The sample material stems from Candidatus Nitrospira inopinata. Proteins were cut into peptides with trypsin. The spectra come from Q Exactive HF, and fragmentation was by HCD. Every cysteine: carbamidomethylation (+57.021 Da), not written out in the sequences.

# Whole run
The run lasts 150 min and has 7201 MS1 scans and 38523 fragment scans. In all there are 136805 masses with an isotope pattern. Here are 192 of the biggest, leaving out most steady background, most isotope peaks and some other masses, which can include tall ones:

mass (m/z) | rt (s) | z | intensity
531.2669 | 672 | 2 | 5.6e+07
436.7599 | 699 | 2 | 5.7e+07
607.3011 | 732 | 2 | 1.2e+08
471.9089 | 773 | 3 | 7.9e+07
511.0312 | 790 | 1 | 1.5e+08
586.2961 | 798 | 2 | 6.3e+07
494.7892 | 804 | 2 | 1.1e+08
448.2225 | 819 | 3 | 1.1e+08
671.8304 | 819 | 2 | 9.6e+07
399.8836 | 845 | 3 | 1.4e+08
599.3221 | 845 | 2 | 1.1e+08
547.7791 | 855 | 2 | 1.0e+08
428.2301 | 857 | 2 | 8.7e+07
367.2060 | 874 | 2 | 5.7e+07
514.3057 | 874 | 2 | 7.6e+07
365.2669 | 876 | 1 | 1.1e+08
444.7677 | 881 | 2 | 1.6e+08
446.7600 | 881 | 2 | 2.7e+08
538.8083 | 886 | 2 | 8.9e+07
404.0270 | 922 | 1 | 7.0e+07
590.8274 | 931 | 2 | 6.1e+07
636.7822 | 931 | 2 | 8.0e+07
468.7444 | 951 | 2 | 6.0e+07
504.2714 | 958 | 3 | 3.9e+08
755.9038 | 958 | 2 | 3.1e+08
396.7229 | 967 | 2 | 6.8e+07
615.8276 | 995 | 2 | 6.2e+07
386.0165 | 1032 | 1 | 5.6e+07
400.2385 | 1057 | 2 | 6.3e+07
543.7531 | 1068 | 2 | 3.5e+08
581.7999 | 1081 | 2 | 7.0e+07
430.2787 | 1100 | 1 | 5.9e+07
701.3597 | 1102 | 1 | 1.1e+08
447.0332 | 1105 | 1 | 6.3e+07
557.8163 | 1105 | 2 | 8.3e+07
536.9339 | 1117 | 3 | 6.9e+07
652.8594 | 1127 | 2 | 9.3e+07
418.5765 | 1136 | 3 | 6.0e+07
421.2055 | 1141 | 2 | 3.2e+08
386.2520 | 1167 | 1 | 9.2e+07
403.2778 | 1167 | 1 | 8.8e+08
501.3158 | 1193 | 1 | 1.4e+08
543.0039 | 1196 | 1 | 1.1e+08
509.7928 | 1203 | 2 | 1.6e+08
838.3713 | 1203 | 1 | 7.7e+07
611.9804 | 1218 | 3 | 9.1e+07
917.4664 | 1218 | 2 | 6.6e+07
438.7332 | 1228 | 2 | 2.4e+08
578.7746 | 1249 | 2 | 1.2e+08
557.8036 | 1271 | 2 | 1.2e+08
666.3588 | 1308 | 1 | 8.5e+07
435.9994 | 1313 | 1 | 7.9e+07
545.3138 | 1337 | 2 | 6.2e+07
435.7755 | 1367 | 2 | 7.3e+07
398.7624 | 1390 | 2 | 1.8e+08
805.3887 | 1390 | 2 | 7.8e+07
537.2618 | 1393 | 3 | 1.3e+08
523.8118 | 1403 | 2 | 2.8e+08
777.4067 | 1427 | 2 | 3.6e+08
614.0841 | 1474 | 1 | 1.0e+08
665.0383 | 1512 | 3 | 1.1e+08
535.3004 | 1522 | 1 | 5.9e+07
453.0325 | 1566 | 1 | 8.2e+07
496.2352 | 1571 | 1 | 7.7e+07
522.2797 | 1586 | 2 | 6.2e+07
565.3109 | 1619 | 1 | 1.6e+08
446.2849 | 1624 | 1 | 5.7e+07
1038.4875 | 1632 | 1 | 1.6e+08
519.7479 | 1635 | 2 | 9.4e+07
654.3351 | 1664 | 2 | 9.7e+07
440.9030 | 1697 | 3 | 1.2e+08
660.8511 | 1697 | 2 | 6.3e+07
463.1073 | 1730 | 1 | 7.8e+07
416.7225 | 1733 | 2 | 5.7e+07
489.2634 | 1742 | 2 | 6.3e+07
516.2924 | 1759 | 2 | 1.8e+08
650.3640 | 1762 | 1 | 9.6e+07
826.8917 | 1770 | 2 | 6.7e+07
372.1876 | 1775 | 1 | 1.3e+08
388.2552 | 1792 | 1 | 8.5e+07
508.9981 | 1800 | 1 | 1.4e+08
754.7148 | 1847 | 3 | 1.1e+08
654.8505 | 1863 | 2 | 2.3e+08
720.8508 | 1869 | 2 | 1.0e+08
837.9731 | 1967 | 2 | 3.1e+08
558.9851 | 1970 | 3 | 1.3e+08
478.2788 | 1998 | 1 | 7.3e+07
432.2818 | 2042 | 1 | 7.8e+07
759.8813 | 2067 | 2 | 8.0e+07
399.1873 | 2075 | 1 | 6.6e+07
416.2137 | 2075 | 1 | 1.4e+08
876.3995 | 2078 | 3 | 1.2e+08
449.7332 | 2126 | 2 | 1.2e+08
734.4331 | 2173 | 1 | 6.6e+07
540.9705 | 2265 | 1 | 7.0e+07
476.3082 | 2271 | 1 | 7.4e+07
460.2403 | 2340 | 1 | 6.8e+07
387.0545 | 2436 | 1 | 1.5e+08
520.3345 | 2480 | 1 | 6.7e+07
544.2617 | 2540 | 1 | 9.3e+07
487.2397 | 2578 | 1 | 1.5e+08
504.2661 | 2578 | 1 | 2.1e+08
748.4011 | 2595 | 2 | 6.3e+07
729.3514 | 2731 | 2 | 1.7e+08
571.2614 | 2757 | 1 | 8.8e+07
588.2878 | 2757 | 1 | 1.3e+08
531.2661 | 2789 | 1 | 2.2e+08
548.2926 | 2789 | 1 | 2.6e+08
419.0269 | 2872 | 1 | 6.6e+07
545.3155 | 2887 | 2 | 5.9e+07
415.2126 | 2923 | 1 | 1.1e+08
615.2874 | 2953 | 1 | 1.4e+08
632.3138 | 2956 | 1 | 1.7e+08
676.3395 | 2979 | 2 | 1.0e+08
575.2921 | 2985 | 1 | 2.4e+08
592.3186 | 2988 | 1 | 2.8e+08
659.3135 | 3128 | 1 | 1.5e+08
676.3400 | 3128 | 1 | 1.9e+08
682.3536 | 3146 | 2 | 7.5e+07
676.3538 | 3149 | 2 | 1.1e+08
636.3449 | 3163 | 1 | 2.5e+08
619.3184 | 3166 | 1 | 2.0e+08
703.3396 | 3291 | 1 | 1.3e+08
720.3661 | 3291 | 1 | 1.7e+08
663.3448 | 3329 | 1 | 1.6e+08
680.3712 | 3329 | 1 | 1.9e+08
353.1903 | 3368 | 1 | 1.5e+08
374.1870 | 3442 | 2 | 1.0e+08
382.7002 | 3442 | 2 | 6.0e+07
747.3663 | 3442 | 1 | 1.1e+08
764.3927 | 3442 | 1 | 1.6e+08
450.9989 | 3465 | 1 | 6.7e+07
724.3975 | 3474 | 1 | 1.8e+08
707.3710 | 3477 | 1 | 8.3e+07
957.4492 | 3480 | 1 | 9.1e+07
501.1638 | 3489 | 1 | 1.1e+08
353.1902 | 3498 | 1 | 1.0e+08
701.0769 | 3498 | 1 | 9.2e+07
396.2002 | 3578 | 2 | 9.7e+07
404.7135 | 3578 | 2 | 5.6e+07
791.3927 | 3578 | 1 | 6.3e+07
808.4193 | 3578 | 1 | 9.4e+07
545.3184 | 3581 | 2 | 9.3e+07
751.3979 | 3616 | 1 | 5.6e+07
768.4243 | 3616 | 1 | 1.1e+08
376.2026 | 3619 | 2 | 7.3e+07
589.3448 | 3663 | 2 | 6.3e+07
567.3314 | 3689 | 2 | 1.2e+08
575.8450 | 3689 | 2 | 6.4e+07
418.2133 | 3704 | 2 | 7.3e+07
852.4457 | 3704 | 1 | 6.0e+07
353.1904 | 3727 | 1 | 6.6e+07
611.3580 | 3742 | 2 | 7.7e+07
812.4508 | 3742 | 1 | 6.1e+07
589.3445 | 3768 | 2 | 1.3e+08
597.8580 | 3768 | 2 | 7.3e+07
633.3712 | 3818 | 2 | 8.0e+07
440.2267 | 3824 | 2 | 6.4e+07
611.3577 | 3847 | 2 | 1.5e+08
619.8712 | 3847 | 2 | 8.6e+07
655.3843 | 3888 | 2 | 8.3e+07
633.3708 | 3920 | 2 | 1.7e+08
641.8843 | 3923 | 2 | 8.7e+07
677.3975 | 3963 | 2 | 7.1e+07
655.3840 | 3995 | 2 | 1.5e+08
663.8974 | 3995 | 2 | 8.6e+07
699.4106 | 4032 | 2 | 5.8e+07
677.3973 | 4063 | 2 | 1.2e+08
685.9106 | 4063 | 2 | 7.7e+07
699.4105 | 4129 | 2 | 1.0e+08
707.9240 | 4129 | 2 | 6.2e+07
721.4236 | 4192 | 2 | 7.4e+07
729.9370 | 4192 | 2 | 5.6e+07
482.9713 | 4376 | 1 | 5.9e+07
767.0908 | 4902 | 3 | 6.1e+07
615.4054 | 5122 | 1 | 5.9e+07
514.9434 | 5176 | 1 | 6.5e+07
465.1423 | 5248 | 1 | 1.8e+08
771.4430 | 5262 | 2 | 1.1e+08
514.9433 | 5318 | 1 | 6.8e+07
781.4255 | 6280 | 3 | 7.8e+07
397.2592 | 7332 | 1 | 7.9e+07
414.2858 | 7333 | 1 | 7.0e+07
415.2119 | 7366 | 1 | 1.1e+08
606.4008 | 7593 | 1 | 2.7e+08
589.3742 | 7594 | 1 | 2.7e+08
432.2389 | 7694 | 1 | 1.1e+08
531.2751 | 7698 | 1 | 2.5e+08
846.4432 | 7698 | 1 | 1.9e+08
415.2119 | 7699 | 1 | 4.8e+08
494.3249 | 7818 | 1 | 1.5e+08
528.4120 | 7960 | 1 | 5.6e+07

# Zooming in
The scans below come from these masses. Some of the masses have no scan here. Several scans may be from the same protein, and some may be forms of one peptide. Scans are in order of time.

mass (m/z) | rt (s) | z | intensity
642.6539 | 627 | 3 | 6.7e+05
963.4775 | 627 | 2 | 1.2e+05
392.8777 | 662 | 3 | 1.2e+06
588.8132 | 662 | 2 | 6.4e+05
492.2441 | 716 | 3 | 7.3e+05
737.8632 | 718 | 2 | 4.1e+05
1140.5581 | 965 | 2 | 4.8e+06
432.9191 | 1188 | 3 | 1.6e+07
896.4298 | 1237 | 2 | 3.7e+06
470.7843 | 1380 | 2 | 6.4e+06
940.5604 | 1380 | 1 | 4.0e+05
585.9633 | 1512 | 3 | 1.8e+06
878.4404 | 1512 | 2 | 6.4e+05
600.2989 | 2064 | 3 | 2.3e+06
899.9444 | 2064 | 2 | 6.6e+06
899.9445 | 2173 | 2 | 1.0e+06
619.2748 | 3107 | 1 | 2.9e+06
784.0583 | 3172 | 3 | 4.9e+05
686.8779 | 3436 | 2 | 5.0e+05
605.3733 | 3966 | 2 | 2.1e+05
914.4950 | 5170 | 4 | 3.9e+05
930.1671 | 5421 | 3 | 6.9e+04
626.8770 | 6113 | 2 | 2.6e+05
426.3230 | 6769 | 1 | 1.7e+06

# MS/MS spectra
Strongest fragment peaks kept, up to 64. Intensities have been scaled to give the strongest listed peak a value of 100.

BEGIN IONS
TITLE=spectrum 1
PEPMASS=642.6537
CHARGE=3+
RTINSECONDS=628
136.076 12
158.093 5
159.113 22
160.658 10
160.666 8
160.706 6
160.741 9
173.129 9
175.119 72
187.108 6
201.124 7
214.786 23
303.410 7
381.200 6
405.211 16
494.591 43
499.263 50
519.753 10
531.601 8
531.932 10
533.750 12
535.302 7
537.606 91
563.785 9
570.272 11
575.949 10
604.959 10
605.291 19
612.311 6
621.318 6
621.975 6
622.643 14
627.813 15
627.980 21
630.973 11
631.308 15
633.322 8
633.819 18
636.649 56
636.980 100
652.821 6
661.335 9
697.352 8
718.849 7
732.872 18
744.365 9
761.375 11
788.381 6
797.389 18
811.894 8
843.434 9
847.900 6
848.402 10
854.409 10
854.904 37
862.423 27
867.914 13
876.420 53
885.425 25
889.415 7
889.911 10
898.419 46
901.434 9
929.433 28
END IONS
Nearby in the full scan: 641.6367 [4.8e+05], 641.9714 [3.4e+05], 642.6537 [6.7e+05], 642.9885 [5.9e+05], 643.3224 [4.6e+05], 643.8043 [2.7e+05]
What each peak is: 158.093 (y1-NH3) | 173.129 (a2) | 175.119 (y1) | 201.124 (b2) | 381.200 (y6^2) | 405.211 (y3) | 499.263 (y8^2) | 533.750 (b9^2) | 537.606 (y13^3) | 563.785 (y9^2) | 575.949 (y14^3) | 604.959 (y15^3) | 605.291 (y5) | 627.813 (y10^2) | 636.649 (precursor-H2O^3) | 636.980 (precursor-NH3^3) | 652.821 (b11-NH3^2) | 661.335 (b11^2) | 697.352 (y11-NH3^2) | 732.872 (y12-NH3^2) | 744.365 (y6-NH3) | 797.389 (y13-NH3^2) | 811.894 (b14^2) | 843.434 (y7-NH3) | 854.409 (y14-H2O^2) | 854.904 (y14-NH3^2) | 867.914 (b15-NH3^2) | 876.420 (b15^2) | 898.419 (y15-NH3^2) | 901.434 (a8) | 929.433 (b8)
Rank 1: LSDEARQEHVRAETER (99%)
From: histidine kinase (kdpD, A0A0S4KPX0, Candidatus Nitrospira)

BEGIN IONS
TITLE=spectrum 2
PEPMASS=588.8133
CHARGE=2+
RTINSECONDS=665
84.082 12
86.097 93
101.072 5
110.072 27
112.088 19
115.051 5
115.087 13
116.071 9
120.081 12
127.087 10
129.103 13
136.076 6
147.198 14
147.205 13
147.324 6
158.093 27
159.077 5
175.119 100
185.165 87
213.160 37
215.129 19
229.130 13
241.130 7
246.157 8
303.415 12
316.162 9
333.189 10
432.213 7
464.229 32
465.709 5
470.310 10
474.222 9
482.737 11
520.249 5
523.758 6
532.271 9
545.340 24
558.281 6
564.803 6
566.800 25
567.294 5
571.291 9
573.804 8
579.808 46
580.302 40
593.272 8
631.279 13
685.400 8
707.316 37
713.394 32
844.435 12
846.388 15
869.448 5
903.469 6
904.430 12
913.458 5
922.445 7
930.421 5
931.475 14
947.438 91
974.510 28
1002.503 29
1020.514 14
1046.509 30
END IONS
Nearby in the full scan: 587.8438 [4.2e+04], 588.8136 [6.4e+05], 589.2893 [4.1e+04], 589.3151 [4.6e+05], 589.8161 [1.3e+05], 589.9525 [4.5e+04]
What each peak is: 86.097 (imm L/I) | 112.088 (imm R-NH3) | 158.093 (y1-NH3) | 159.077 (int(SA)) | 175.119 (y1) | 185.165 (a2) | 213.160 (b2) | 229.130 (y2-NH3) | 246.157 (y2) | 316.162 (y3-NH3) | 333.189 (y3) | 432.213 (y7^2) | 464.229 (y4) | 470.310 (b4) | 474.222 (y8-NH3^2) | 482.737 (y8^2) | 523.758 (y9-NH3^2) | 532.271 (y9^2) | 579.808 (precursor-H2O^2) | 580.302 (precursor-NH3^2) | 593.272 (y5) | 685.400 (a6) | 707.316 (y6) | 713.394 (b6) | 844.435 (b7) | 846.388 (y7-NH3) | 903.469 (a8) | 913.458 (b8-H2O) | 931.475 (b8) | 947.438 (y8-NH3) | 974.510 (a9) | 1002.503 (b9) | 1046.509 (y9-NH3)
Rank 1: IVTRNEMSAR (99%)
From: Response regulatory domain-containing protein (NITINOP_1919, A0A0S4KWT7, Candidatus Nitrospira)

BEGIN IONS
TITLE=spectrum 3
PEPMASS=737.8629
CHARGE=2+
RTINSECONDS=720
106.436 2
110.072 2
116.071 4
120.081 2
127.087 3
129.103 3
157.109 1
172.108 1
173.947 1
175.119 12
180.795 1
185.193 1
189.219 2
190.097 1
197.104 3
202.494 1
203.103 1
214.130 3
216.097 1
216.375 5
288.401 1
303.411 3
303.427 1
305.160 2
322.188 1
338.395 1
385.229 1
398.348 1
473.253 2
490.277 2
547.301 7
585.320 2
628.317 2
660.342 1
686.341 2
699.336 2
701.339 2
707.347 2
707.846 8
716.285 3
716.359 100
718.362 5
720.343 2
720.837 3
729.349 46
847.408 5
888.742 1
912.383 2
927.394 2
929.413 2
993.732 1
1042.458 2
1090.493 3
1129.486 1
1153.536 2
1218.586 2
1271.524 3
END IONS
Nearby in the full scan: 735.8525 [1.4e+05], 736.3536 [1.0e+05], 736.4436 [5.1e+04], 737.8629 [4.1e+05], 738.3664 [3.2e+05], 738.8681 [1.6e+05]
What each peak is: 120.081 (imm F) | 157.109 (y1-H2O) | 175.119 (y1) | 197.104 (b2-NH3) | 214.130 (b2) | 305.160 (y2-NH3) | 322.188 (y2) | 385.229 (b3) | 473.253 (y4-NH3) | 490.277 (y4) | 547.301 (y5) | 628.317 (b5) | 701.339 (y7-NH3) | 718.362 (y7) | 729.349 (precursor-NH3^2) | 847.408 (y8) | 1090.493 (y10) | 1153.536 (b11)
Rank 1: GRK(carb)NEEGNGPAFR (85%)
From: Uncharacterized protein (NITINOP_0477, A0A0S4KQ22, Candidatus Nitrospira)

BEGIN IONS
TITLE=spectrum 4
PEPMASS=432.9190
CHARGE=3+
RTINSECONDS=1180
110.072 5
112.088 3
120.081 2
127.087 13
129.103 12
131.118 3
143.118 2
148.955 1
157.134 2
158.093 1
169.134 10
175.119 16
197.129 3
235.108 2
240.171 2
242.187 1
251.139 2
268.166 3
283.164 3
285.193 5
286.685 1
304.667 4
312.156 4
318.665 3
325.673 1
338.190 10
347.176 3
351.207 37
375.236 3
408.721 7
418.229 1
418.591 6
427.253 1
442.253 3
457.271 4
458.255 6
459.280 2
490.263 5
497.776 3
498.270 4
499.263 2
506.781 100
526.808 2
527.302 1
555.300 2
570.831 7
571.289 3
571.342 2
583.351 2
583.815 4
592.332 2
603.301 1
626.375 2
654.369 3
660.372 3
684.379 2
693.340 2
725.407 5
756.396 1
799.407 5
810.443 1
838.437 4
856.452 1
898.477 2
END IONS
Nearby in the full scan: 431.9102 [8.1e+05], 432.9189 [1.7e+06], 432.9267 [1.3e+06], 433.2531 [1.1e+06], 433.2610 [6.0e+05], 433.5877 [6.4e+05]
What each peak is: 112.088 (imm R-NH3) | 158.093 (y1-NH3) | 169.134 (int(PV-CO)) | 175.119 (y1) | 197.129 (int(PV)) | 268.166 (b2-NH3) | 285.193 (b2) | 312.156 (int(PVD)) | 338.190 (y9^3) | 351.207 (y6^2) | 408.721 (y7^2) | 458.255 (y8^2) | 497.776 (y9-H2O^2) | 498.270 (y9-NH3^2) | 506.781 (y9^2) | 583.815 (y10-NH3^2) | 592.332 (y10^2) | 684.379 (y6-NH3) | 799.407 (y7-NH3) | 898.477 (y8-NH3)
Rank 1: IK(carb)PVDIGRAER (70%); else (carb)-IKPVDIGRAER (20%)
Positional isomers that this scan does not fully resolve.
From: Uncharacterized protein (NITINOP_0477, A0A0S4KQ22, Candidatus Nitrospira)

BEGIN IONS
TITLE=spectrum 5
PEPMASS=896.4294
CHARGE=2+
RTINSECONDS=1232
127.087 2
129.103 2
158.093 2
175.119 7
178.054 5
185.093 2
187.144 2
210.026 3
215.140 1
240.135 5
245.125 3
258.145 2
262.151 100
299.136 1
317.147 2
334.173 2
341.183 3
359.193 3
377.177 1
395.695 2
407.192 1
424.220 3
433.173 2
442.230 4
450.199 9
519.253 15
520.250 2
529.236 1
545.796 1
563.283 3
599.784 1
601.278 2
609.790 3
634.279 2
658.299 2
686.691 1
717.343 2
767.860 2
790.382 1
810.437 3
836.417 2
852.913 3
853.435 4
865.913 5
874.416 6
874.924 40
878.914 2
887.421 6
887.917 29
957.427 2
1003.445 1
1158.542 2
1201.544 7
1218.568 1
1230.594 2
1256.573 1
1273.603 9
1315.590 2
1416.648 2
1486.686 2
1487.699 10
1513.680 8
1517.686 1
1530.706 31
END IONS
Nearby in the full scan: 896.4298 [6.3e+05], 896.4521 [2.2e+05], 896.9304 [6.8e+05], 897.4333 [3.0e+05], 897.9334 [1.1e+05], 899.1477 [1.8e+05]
What each peak is: 158.093 (y1-NH3) | 175.119 (y1) | 187.144 (int(IT-CO)) | 215.140 (int(IT)) | 240.135 (b2-H2O) | 245.125 (y2-NH3) | 258.145 (b2) | 262.151 (y2) | 299.136 (int(TTN-H2O)) | 317.147 (int(TTN)) | 341.183 (b3-H2O) | 359.193 (b3) | 377.177 (y3) | 442.230 (b4-H2O) | 519.253 (y5) | 601.278 (y11-NH3^2) | 609.790 (y11^2) | 634.279 (y6) | 658.299 (y12-NH3^2) | 767.860 (y14^2) | 790.382 (y7) | 887.421 (precursor-H2O^2) | 887.917 (precursor-NH3^2) | 1003.445 (y9-NH3) | 1201.544 (y11-NH3) | 1218.568 (y11) | 1256.573 (b11-NH3) | 1273.603 (b11) | 1315.590 (y12-NH3) | 1416.648 (y13-NH3) | 1513.680 (b14-NH3) | 1517.686 (y14-NH3) | 1530.706 (b14)
Rank 1: (carb)-TITTNPTTERDAADSR (90%)
From: Response regulatory domain-containing protein (NITINOP_1919, A0A0S4KWT7, Candidatus Nitrospira)

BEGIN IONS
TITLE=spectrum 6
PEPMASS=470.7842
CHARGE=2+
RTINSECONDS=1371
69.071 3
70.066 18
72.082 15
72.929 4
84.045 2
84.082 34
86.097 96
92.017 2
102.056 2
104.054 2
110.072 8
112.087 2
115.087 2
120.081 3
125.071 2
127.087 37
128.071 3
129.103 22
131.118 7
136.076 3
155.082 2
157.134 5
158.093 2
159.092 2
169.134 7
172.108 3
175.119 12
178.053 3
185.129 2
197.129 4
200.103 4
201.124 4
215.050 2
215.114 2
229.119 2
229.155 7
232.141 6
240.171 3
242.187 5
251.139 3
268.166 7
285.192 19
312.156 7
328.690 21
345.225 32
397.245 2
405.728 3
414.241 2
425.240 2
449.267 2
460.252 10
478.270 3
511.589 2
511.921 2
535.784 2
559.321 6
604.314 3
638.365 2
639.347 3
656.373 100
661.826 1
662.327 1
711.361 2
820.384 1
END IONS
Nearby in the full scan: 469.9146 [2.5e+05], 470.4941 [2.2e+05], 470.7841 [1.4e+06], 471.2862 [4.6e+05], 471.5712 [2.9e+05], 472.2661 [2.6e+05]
What each peak is: 70.066 (imm P) | 72.082 (imm V) | 86.097 (imm L/I) | 112.087 (imm R-NH3) | 158.093 (y1-NH3) | 169.134 (int(PV-CO)) | 175.119 (y1) | 197.129 (int(PV)) | 201.124 (int(DI-CO)) | 215.114 (y2-NH3) | 229.119 (int(DI)) | 232.141 (y2) | 268.166 (b2-NH3) | 285.192 (b2) | 312.156 (int(PVD)) | 328.690 (y6^2) | 345.225 (y3) | 405.728 (y7-NH3^2) | 414.241 (y7^2) | 425.240 (int(PVDI)) | 460.252 (y4) | 559.321 (y5) | 638.365 (y6-H2O) | 639.347 (y6-NH3) | 656.373 (y6)
Rank 1: IK(carb)PVDIGR (90%)
From: Uncharacterized protein (NITINOP_0477, A0A0S4KQ22, Candidatus Nitrospira)

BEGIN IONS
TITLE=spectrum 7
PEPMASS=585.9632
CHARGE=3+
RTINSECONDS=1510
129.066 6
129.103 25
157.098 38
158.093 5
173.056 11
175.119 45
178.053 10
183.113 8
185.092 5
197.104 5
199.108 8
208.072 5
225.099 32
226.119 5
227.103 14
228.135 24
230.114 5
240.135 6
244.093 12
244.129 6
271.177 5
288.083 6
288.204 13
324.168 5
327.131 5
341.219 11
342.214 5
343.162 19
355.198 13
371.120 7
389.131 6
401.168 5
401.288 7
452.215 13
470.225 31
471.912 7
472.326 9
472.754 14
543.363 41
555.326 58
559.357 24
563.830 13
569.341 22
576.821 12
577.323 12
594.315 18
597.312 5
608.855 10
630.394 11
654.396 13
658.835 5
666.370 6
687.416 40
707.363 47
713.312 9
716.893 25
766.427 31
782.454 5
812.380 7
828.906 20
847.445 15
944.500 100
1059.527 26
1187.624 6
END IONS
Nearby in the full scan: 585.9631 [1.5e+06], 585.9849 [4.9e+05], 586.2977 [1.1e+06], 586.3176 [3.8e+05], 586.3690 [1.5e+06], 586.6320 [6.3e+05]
What each peak is: 129.066 (int(GA)) | 129.103 (a2) | 157.098 (b2) | 158.093 (y1-NH3) | 175.119 (y1) | 199.108 (int(PE-CO)) | 227.103 (int(PE)) | 228.135 (b3) | 230.114 (int(ASA)) | 244.093 (int(GAD)) | 244.129 (int(KD)) | 271.177 (y2-NH3) | 288.204 (y2) | 343.162 (b4) | 355.198 (int(PEK)) | 401.288 (y3) | 470.225 (int(DPEK)) | 472.326 (y4) | 472.754 (y9^2) | 559.357 (y5) | 594.315 (y11^2) | 630.394 (y6) | 658.835 (y12^2) | 687.416 (y7) | 707.363 (y13^2) | 812.380 (b8) | 828.906 (y16^2) | 847.445 (y8) | 944.500 (y9) | 1059.527 (y10) | 1187.624 (y11)
Rank 1: VGADPEKDPCGASAILR (99%)
From: Uncharacterized protein (NITINOP_0477, A0A0S4KQ22, Candidatus Nitrospira)

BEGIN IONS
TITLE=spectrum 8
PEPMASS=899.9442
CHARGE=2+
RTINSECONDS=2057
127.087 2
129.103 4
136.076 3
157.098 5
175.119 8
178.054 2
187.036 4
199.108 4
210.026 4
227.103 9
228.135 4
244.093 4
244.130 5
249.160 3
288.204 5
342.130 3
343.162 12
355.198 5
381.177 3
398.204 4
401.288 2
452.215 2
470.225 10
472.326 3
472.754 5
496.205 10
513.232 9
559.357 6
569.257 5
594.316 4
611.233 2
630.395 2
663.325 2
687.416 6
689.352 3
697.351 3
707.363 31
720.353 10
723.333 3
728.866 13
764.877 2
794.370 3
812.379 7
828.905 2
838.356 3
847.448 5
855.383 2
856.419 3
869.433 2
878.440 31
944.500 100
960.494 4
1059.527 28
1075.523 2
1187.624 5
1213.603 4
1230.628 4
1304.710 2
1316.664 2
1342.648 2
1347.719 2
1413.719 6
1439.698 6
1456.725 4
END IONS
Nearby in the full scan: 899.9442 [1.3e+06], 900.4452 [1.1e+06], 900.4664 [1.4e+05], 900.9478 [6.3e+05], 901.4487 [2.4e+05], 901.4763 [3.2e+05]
Relative to scan 7, this peptide measures about 43.01 Da heavier. Recurring here: that scan's y4, y5, y6, y7, y8, y9, y9^2 and y10. Moved by the same mass, divided by the ion's charge: scan 7's b8 to 855.383, y11 to 1230.628, y13^2 to 728.866.
What each peak is: 129.103 (a2) | 157.098 (b2) | 175.119 (y1) | 199.108 (int(PE-CO)) | 227.103 (int(PE)) | 228.135 (b3) | 244.093 (int(GAD)) | 288.204 (y2) | 342.130 (int(DPE)) | 343.162 (b4) | 398.204 (int(PEK(carb))) | 401.288 (y3) | 472.326 (y4) | 472.754 (y9^2) | 513.232 (int(DPEK(carb))) | 559.357 (y5) | 569.257 (b6) | 630.395 (y6) | 687.416 (y7) | 720.353 (y13-NH3^2) | 723.333 (b7-NH3) | 728.866 (y13^2) | 838.356 (b8-NH3) | 847.448 (y8) | 855.383 (b8) | 944.500 (y9) | 1059.527 (y10) | 1213.603 (y11-NH3) | 1230.628 (y11) | 1342.648 (y12-NH3) | 1439.698 (y13-NH3) | 1456.725 (y13)
Rank 1: VGADPEK(carb)DPCGASAILR (85%)
From: Uncharacterized protein (NITINOP_0477, A0A0S4KQ22, Candidatus Nitrospira)

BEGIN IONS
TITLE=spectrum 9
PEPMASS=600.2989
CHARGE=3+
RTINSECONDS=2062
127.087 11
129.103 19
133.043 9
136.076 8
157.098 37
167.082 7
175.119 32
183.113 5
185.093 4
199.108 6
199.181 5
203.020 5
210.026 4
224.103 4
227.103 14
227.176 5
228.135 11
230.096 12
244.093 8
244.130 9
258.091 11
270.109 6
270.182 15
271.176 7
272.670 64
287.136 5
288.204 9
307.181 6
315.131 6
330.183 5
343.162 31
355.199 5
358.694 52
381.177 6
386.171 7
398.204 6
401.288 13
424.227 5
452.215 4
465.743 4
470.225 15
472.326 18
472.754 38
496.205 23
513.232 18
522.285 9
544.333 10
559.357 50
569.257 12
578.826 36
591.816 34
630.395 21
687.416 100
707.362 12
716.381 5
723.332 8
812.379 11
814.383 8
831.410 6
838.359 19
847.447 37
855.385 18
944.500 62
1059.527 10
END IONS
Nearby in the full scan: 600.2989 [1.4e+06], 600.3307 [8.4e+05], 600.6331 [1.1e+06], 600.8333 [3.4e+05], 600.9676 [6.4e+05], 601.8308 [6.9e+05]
What each peak is: no ion series assigned
Rank 1: none found

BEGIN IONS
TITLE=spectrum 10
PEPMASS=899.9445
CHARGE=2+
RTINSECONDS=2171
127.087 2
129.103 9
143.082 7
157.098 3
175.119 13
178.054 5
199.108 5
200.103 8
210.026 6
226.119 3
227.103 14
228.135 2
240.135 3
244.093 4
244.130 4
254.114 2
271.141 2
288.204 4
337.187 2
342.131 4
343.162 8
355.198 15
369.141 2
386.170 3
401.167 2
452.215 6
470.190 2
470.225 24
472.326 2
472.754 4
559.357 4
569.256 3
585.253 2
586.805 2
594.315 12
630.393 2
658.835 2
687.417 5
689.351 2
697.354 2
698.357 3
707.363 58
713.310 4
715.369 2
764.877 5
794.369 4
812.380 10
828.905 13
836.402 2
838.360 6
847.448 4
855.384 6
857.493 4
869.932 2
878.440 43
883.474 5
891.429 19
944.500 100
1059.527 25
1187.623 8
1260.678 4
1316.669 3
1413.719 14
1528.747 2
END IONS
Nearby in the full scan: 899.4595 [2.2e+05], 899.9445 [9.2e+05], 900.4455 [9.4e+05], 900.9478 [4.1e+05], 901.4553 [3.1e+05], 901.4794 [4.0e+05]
Same precursor as scan 8, but 2 min later. A modification may sit on another residue here, which would move the fragments between the two sites. The peaks in common include that scan's y4, y5, y6, y7, y8, y9, y9^2 and y10.
What each peak is: 143.082 (b1) | 175.119 (y1) | 199.108 (int(PE-CO)) | 200.103 (b2) | 227.103 (int(PE)) | 244.093 (int(GAD)) | 244.130 (int(KD)) | 271.141 (b3) | 288.204 (y2) | 337.187 (int(PEK-H2O)) | 342.131 (int(DPE)) | 355.198 (int(PEK)) | 386.170 (b4) | 470.225 (int(DPEK)) | 472.326 (y4) | 472.754 (y9^2) | 559.357 (y5) | 585.253 (b11^2) | 594.315 (y11^2) | 630.393 (y6) | 658.835 (y12^2) | 687.417 (y7) | 698.357 (y13-H2O^2) | 707.363 (y13^2) | 764.877 (y14^2) | 828.905 (y16^2) | 838.360 (b8-NH3) | 847.448 (y8) | 855.384 (b8) | 891.429 (precursor-NH3^2) | 944.500 (y9) | 1059.527 (y10) | 1187.623 (y11) | 1316.669 (y12) | 1413.719 (y13) | 1528.747 (y14)
Rank 1: (carb)-VGADPEKDPCGASAILR (80%)
From: Uncharacterized protein (NITINOP_0477, A0A0S4KQ22, Candidatus Nitrospira), if the peptide is right

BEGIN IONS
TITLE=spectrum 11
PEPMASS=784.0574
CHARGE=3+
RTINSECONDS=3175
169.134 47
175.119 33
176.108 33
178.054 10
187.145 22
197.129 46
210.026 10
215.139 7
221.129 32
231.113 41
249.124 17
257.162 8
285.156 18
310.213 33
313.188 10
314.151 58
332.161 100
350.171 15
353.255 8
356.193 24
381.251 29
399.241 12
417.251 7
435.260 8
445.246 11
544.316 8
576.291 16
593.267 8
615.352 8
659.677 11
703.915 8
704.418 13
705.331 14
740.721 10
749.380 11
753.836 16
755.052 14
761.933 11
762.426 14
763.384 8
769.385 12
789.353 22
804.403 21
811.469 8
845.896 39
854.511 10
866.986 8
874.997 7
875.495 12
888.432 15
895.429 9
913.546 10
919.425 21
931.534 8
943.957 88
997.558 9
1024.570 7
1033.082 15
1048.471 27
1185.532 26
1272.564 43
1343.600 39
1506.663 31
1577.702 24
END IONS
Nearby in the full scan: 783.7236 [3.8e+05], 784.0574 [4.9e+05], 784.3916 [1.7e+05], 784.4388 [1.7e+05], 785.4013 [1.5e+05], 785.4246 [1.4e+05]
What each peak is: 169.134 (int(PV-CO)) | 175.119 (y1) | 187.145 (int(TI-CO)) | 197.129 (int(PV)) | 215.139 (int(TI)) | 221.129 (a2) | 231.113 (b2-H2O) | 249.124 (b2) | 310.213 (int(IPV)) | 332.161 (b3-H2O) | 350.171 (b3) | 381.251 (int(PVLA)) | 445.246 (b4-H2O) | 544.316 (int(PVLAY)) | 576.291 (y4) | 593.267 (y9^2) | 615.352 (int(PVLAYA)) | 705.331 (y5) | 753.836 (y12^2) | 789.353 (y13^2) | 804.403 (y6) | 845.896 (y14^2) | 895.429 (y15^2) | 919.425 (y7) | 943.957 (y16^2) | 1048.471 (y8) | 1185.532 (y9) | 1272.564 (y10) | 1343.600 (y11) | 1506.663 (y12) | 1577.702 (y13)
Rank 1: FTTIPVLAYASHEDVETWNR picked at isotope +1 (99%)
From: Response regulatory domain-containing protein (NITINOP_1919, A0A0S4KWT7, Candidatus Nitrospira)

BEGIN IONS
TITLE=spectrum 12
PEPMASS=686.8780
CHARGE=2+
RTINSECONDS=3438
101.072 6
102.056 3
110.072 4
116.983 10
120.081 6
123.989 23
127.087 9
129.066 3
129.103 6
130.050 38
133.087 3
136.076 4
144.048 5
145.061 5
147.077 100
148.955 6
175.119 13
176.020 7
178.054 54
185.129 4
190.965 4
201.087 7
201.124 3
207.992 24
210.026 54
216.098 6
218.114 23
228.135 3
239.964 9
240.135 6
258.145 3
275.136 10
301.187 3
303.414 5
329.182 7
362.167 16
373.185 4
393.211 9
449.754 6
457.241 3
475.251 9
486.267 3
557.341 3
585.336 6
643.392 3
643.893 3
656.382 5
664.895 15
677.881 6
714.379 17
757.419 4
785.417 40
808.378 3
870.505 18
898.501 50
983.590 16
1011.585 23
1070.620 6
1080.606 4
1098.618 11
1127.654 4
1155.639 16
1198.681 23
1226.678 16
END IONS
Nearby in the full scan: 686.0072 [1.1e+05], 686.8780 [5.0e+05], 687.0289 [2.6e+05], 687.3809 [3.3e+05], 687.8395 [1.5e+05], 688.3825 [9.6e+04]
What each peak is: 101.072 (imm Q) | 102.056 (imm E) | 129.066 (y1-H2O) | 130.050 (y1-NH3) | 145.061 (int(SG)) | 147.077 (y1) | 185.129 (int(AI)) | 201.087 (y2-NH3) | 201.124 (int(LS)) | 216.098 (int(SGA)) | 218.114 (y2) | 240.135 (int(LSG-H2O)) | 258.145 (int(LSG)) | 275.136 (y3) | 329.182 (int(LSGA)) | 362.167 (y4) | 373.185 (b3) | 393.211 (b7^2) | 449.754 (b8^2) | 457.241 (y5-H2O) | 475.251 (y5) | 486.267 (b4) | 557.341 (a5) | 585.336 (b5) | 714.379 (b6) | 757.419 (a7) | 785.417 (b7) | 870.505 (a8) | 898.501 (b8) | 983.590 (a9) | 1011.585 (b9) | 1070.620 (a10) | 1080.606 (b10-H2O) | 1098.618 (b10) | 1155.639 (b11) | 1198.681 (a12) | 1226.678 (b12)
Rank 1: TRDLVEAILSGAQ (99%)
From: Response regulatory domain-containing protein (NITINOP_1919, A0A0S4KWT7, Candidatus Nitrospira)

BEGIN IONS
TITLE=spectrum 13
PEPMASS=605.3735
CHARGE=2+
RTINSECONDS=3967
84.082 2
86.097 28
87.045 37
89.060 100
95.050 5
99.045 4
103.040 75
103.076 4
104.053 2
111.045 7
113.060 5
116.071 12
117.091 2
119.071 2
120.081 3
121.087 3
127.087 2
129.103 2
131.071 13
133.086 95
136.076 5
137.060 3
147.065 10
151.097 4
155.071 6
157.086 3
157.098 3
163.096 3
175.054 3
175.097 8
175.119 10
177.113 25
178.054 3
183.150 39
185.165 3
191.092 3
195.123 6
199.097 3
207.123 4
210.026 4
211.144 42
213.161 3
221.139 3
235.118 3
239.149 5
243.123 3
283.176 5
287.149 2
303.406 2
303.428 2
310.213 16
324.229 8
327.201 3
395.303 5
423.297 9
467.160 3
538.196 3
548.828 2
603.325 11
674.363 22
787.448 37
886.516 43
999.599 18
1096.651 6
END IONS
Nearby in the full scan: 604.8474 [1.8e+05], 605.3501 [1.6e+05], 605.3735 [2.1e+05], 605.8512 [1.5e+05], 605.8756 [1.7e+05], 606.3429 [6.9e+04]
What each peak is: 86.097 (imm L/I) | 175.119 (y1) | 183.150 (a2) | 211.144 (b2) | 310.213 (int(PIV)) | 324.229 (b3) | 395.303 (a4) | 423.297 (b4) | 548.828 (y9^2) | 603.325 (y4) | 674.363 (y5) | 787.448 (y6) | 886.516 (y7) | 999.599 (y8) | 1096.651 (y9)
Rank 1: LPIVLAWLER (99%)
From: Exodeoxyribonuclease III (xthA, A0A0S4KVE3, Candidatus Nitrospira)

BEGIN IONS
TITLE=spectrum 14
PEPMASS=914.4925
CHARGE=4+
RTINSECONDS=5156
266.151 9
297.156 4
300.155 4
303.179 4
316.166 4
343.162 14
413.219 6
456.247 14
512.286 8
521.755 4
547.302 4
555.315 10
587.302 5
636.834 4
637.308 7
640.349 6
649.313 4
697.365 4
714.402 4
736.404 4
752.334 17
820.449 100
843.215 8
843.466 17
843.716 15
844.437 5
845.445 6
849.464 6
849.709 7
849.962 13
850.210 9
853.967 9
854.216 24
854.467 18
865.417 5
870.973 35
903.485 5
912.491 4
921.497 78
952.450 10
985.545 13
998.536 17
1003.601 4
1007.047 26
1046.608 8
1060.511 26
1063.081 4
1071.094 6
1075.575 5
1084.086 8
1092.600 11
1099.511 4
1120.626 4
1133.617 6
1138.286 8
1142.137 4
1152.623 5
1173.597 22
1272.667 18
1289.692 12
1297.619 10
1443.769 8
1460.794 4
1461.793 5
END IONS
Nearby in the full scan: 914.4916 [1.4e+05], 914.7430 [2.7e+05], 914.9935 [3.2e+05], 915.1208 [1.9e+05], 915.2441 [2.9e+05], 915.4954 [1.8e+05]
What each peak is: no ion series assigned
Rank 1: no peptide assigned

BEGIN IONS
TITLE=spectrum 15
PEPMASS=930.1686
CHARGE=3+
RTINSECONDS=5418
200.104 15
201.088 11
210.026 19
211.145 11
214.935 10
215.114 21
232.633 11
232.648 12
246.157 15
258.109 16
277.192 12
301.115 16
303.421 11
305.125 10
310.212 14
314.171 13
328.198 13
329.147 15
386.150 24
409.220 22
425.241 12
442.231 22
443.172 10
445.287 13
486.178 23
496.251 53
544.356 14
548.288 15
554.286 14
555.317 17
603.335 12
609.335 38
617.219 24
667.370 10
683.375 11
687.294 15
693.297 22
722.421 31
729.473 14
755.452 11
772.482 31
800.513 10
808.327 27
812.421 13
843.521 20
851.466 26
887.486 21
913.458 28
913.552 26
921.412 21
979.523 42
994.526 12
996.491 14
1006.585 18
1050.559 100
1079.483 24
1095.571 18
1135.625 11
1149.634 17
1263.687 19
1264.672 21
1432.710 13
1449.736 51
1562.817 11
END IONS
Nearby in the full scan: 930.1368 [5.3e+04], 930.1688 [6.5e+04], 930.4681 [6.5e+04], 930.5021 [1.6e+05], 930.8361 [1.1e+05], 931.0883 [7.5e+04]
What each peak is: 200.104 (int(AQ)) | 201.088 (int(AE)) | 246.157 (y2) | 258.109 (int(EQ)) | 301.115 (int(GEN)) | 314.171 (b3) | 329.147 (int(AEQ)) | 409.220 (y3) | 442.231 (b4) | 496.251 (y4) | 555.317 (b5) | 609.335 (y5) | 683.375 (b7) | 722.421 (y6) | 812.421 (b8) | 851.466 (y7) | 913.458 (b9) | 979.523 (y8) | 994.526 (b10-H2O) | 1050.559 (y9) | 1095.571 (b11-H2O) | 1149.634 (y10) | 1263.687 (y11) | 1432.710 (y13-NH3) | 1449.736 (y13) | 1562.817 (y14)
Rank 1: LAEQLGAETVTLIGENVAQEILSYAR (99%)
From: histidine kinase (kdpD, A0A0S4KPX0, Candidatus Nitrospira)

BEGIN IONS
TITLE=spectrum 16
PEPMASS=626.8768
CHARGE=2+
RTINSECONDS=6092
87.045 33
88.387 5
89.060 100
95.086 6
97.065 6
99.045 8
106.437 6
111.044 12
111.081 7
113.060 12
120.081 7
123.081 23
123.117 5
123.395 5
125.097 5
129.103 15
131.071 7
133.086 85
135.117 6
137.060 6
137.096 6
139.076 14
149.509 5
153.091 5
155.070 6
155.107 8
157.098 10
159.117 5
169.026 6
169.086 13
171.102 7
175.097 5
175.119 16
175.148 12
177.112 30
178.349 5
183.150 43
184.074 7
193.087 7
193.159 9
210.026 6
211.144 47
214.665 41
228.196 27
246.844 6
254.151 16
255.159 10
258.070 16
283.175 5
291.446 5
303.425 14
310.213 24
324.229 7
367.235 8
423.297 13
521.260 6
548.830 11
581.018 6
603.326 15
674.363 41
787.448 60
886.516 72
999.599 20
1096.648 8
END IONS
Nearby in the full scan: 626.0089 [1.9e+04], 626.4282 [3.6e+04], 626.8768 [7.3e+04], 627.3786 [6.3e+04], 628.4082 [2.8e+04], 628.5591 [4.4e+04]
Relative to scan 13, this peptide measures about 43.01 Da heavier. Recurring here: scan 13's y1, y4, y5, y6, y7, y8, y9 and y9^2. Shifted by that mass: scan 13's b2 to 254.151, b3 to 367.235.
What each peak is: 129.103 (a1) | 157.098 (b1) | 175.119 (y1) | 254.151 (b2) | 310.213 (int(PIV)) | 367.235 (b3) | 423.297 (int(PIVL)) | 548.830 (y9^2) | 603.326 (y4) | 674.363 (y5) | 787.448 (y6) | 886.516 (y7) | 999.599 (y8) | 1096.648 (y9)
Rank 1: (carb)-LPIVLAWLER (85%)
From: Exodeoxyribonuclease III (xthA, A0A0S4KVE3, Candidatus Nitrospira)

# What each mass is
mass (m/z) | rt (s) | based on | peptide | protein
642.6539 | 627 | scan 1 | LSDEARQEHVRAETER | kdpD
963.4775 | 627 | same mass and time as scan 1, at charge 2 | LSDEARQEHVRAETER | kdpD
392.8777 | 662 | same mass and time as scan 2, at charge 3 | IVTRNEMSAR | Response regulatory domain-containing protein (A0A0S4KWT7)
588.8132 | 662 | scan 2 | IVTRNEMSAR | Response regulatory domain-containing protein (A0A0S4KWT7)
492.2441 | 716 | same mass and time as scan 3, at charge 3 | GRK(carb)NEEGNGPAFR | Uncharacterized protein (A0A0S4KQ22)
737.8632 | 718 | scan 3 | GRK(carb)NEEGNGPAFR | Uncharacterized protein (A0A0S4KQ22)
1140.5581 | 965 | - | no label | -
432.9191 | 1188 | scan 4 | IK(carb)PVDIGRAER (site uncertain) | Uncharacterized protein (A0A0S4KQ22)
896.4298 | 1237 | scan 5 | (carb)-TITTNPTTERDAADSR | Response regulatory domain-containing protein (A0A0S4KWT7)
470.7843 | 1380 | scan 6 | IK(carb)PVDIGR | Uncharacterized protein (A0A0S4KQ22)
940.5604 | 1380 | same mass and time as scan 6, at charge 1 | IK(carb)PVDIGR | Uncharacterized protein (A0A0S4KQ22)
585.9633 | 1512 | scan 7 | VGADPEKDPCGASAILR | Uncharacterized protein (A0A0S4KQ22)
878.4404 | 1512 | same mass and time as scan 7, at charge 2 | VGADPEKDPCGASAILR | Uncharacterized protein (A0A0S4KQ22)
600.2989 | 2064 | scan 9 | no label | -
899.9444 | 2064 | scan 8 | VGADPEK(carb)DPCGASAILR | Uncharacterized protein (A0A0S4KQ22)
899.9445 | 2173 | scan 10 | (carb)-VGADPEKDPCGASAILR (uncertain) | Uncharacterized protein (A0A0S4KQ22), if the peptide is right
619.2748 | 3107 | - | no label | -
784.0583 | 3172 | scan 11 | FTTIPVLAYASHEDVETWNR picked at isotope +1 | Response regulatory domain-containing protein (A0A0S4KWT7)
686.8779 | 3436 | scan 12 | TRDLVEAILSGAQ | Response regulatory domain-containing protein (A0A0S4KWT7)
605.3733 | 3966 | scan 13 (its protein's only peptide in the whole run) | LPIVLAWLER | xthA (rests on one peptide)
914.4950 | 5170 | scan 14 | no label | -
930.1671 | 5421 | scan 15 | LAEQLGAETVTLIGENVAQEILSYAR | kdpD
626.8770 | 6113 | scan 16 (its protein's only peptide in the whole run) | (carb)-LPIVLAWLER | xthA (rests on one peptide)
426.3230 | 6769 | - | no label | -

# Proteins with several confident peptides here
- Scans 1 and 15: 2 peptides of histidine kinase (kdpD, A0A0S4KPX0, Candidatus Nitrospira). These scans cover residues 310-335 and 648-663 of its 898 residues.
- Scans 2, 5, 11 and 12: 4 peptides of Response regulatory domain-containing protein (NITINOP_1919, A0A0S4KWT7, Candidatus Nitrospira). These scans cover residues 2-17, 89-108 and 117-139 of its 139 residues.
- Scans 3, 4, 6, 7 and 8: 4 peptides of Uncharacterized protein (NITINOP_0477, A0A0S4KQ22, Candidatus Nitrospira). These scans cover residues 71-87 and 155-178 of its 218 residues. Scan 10 may belong here too.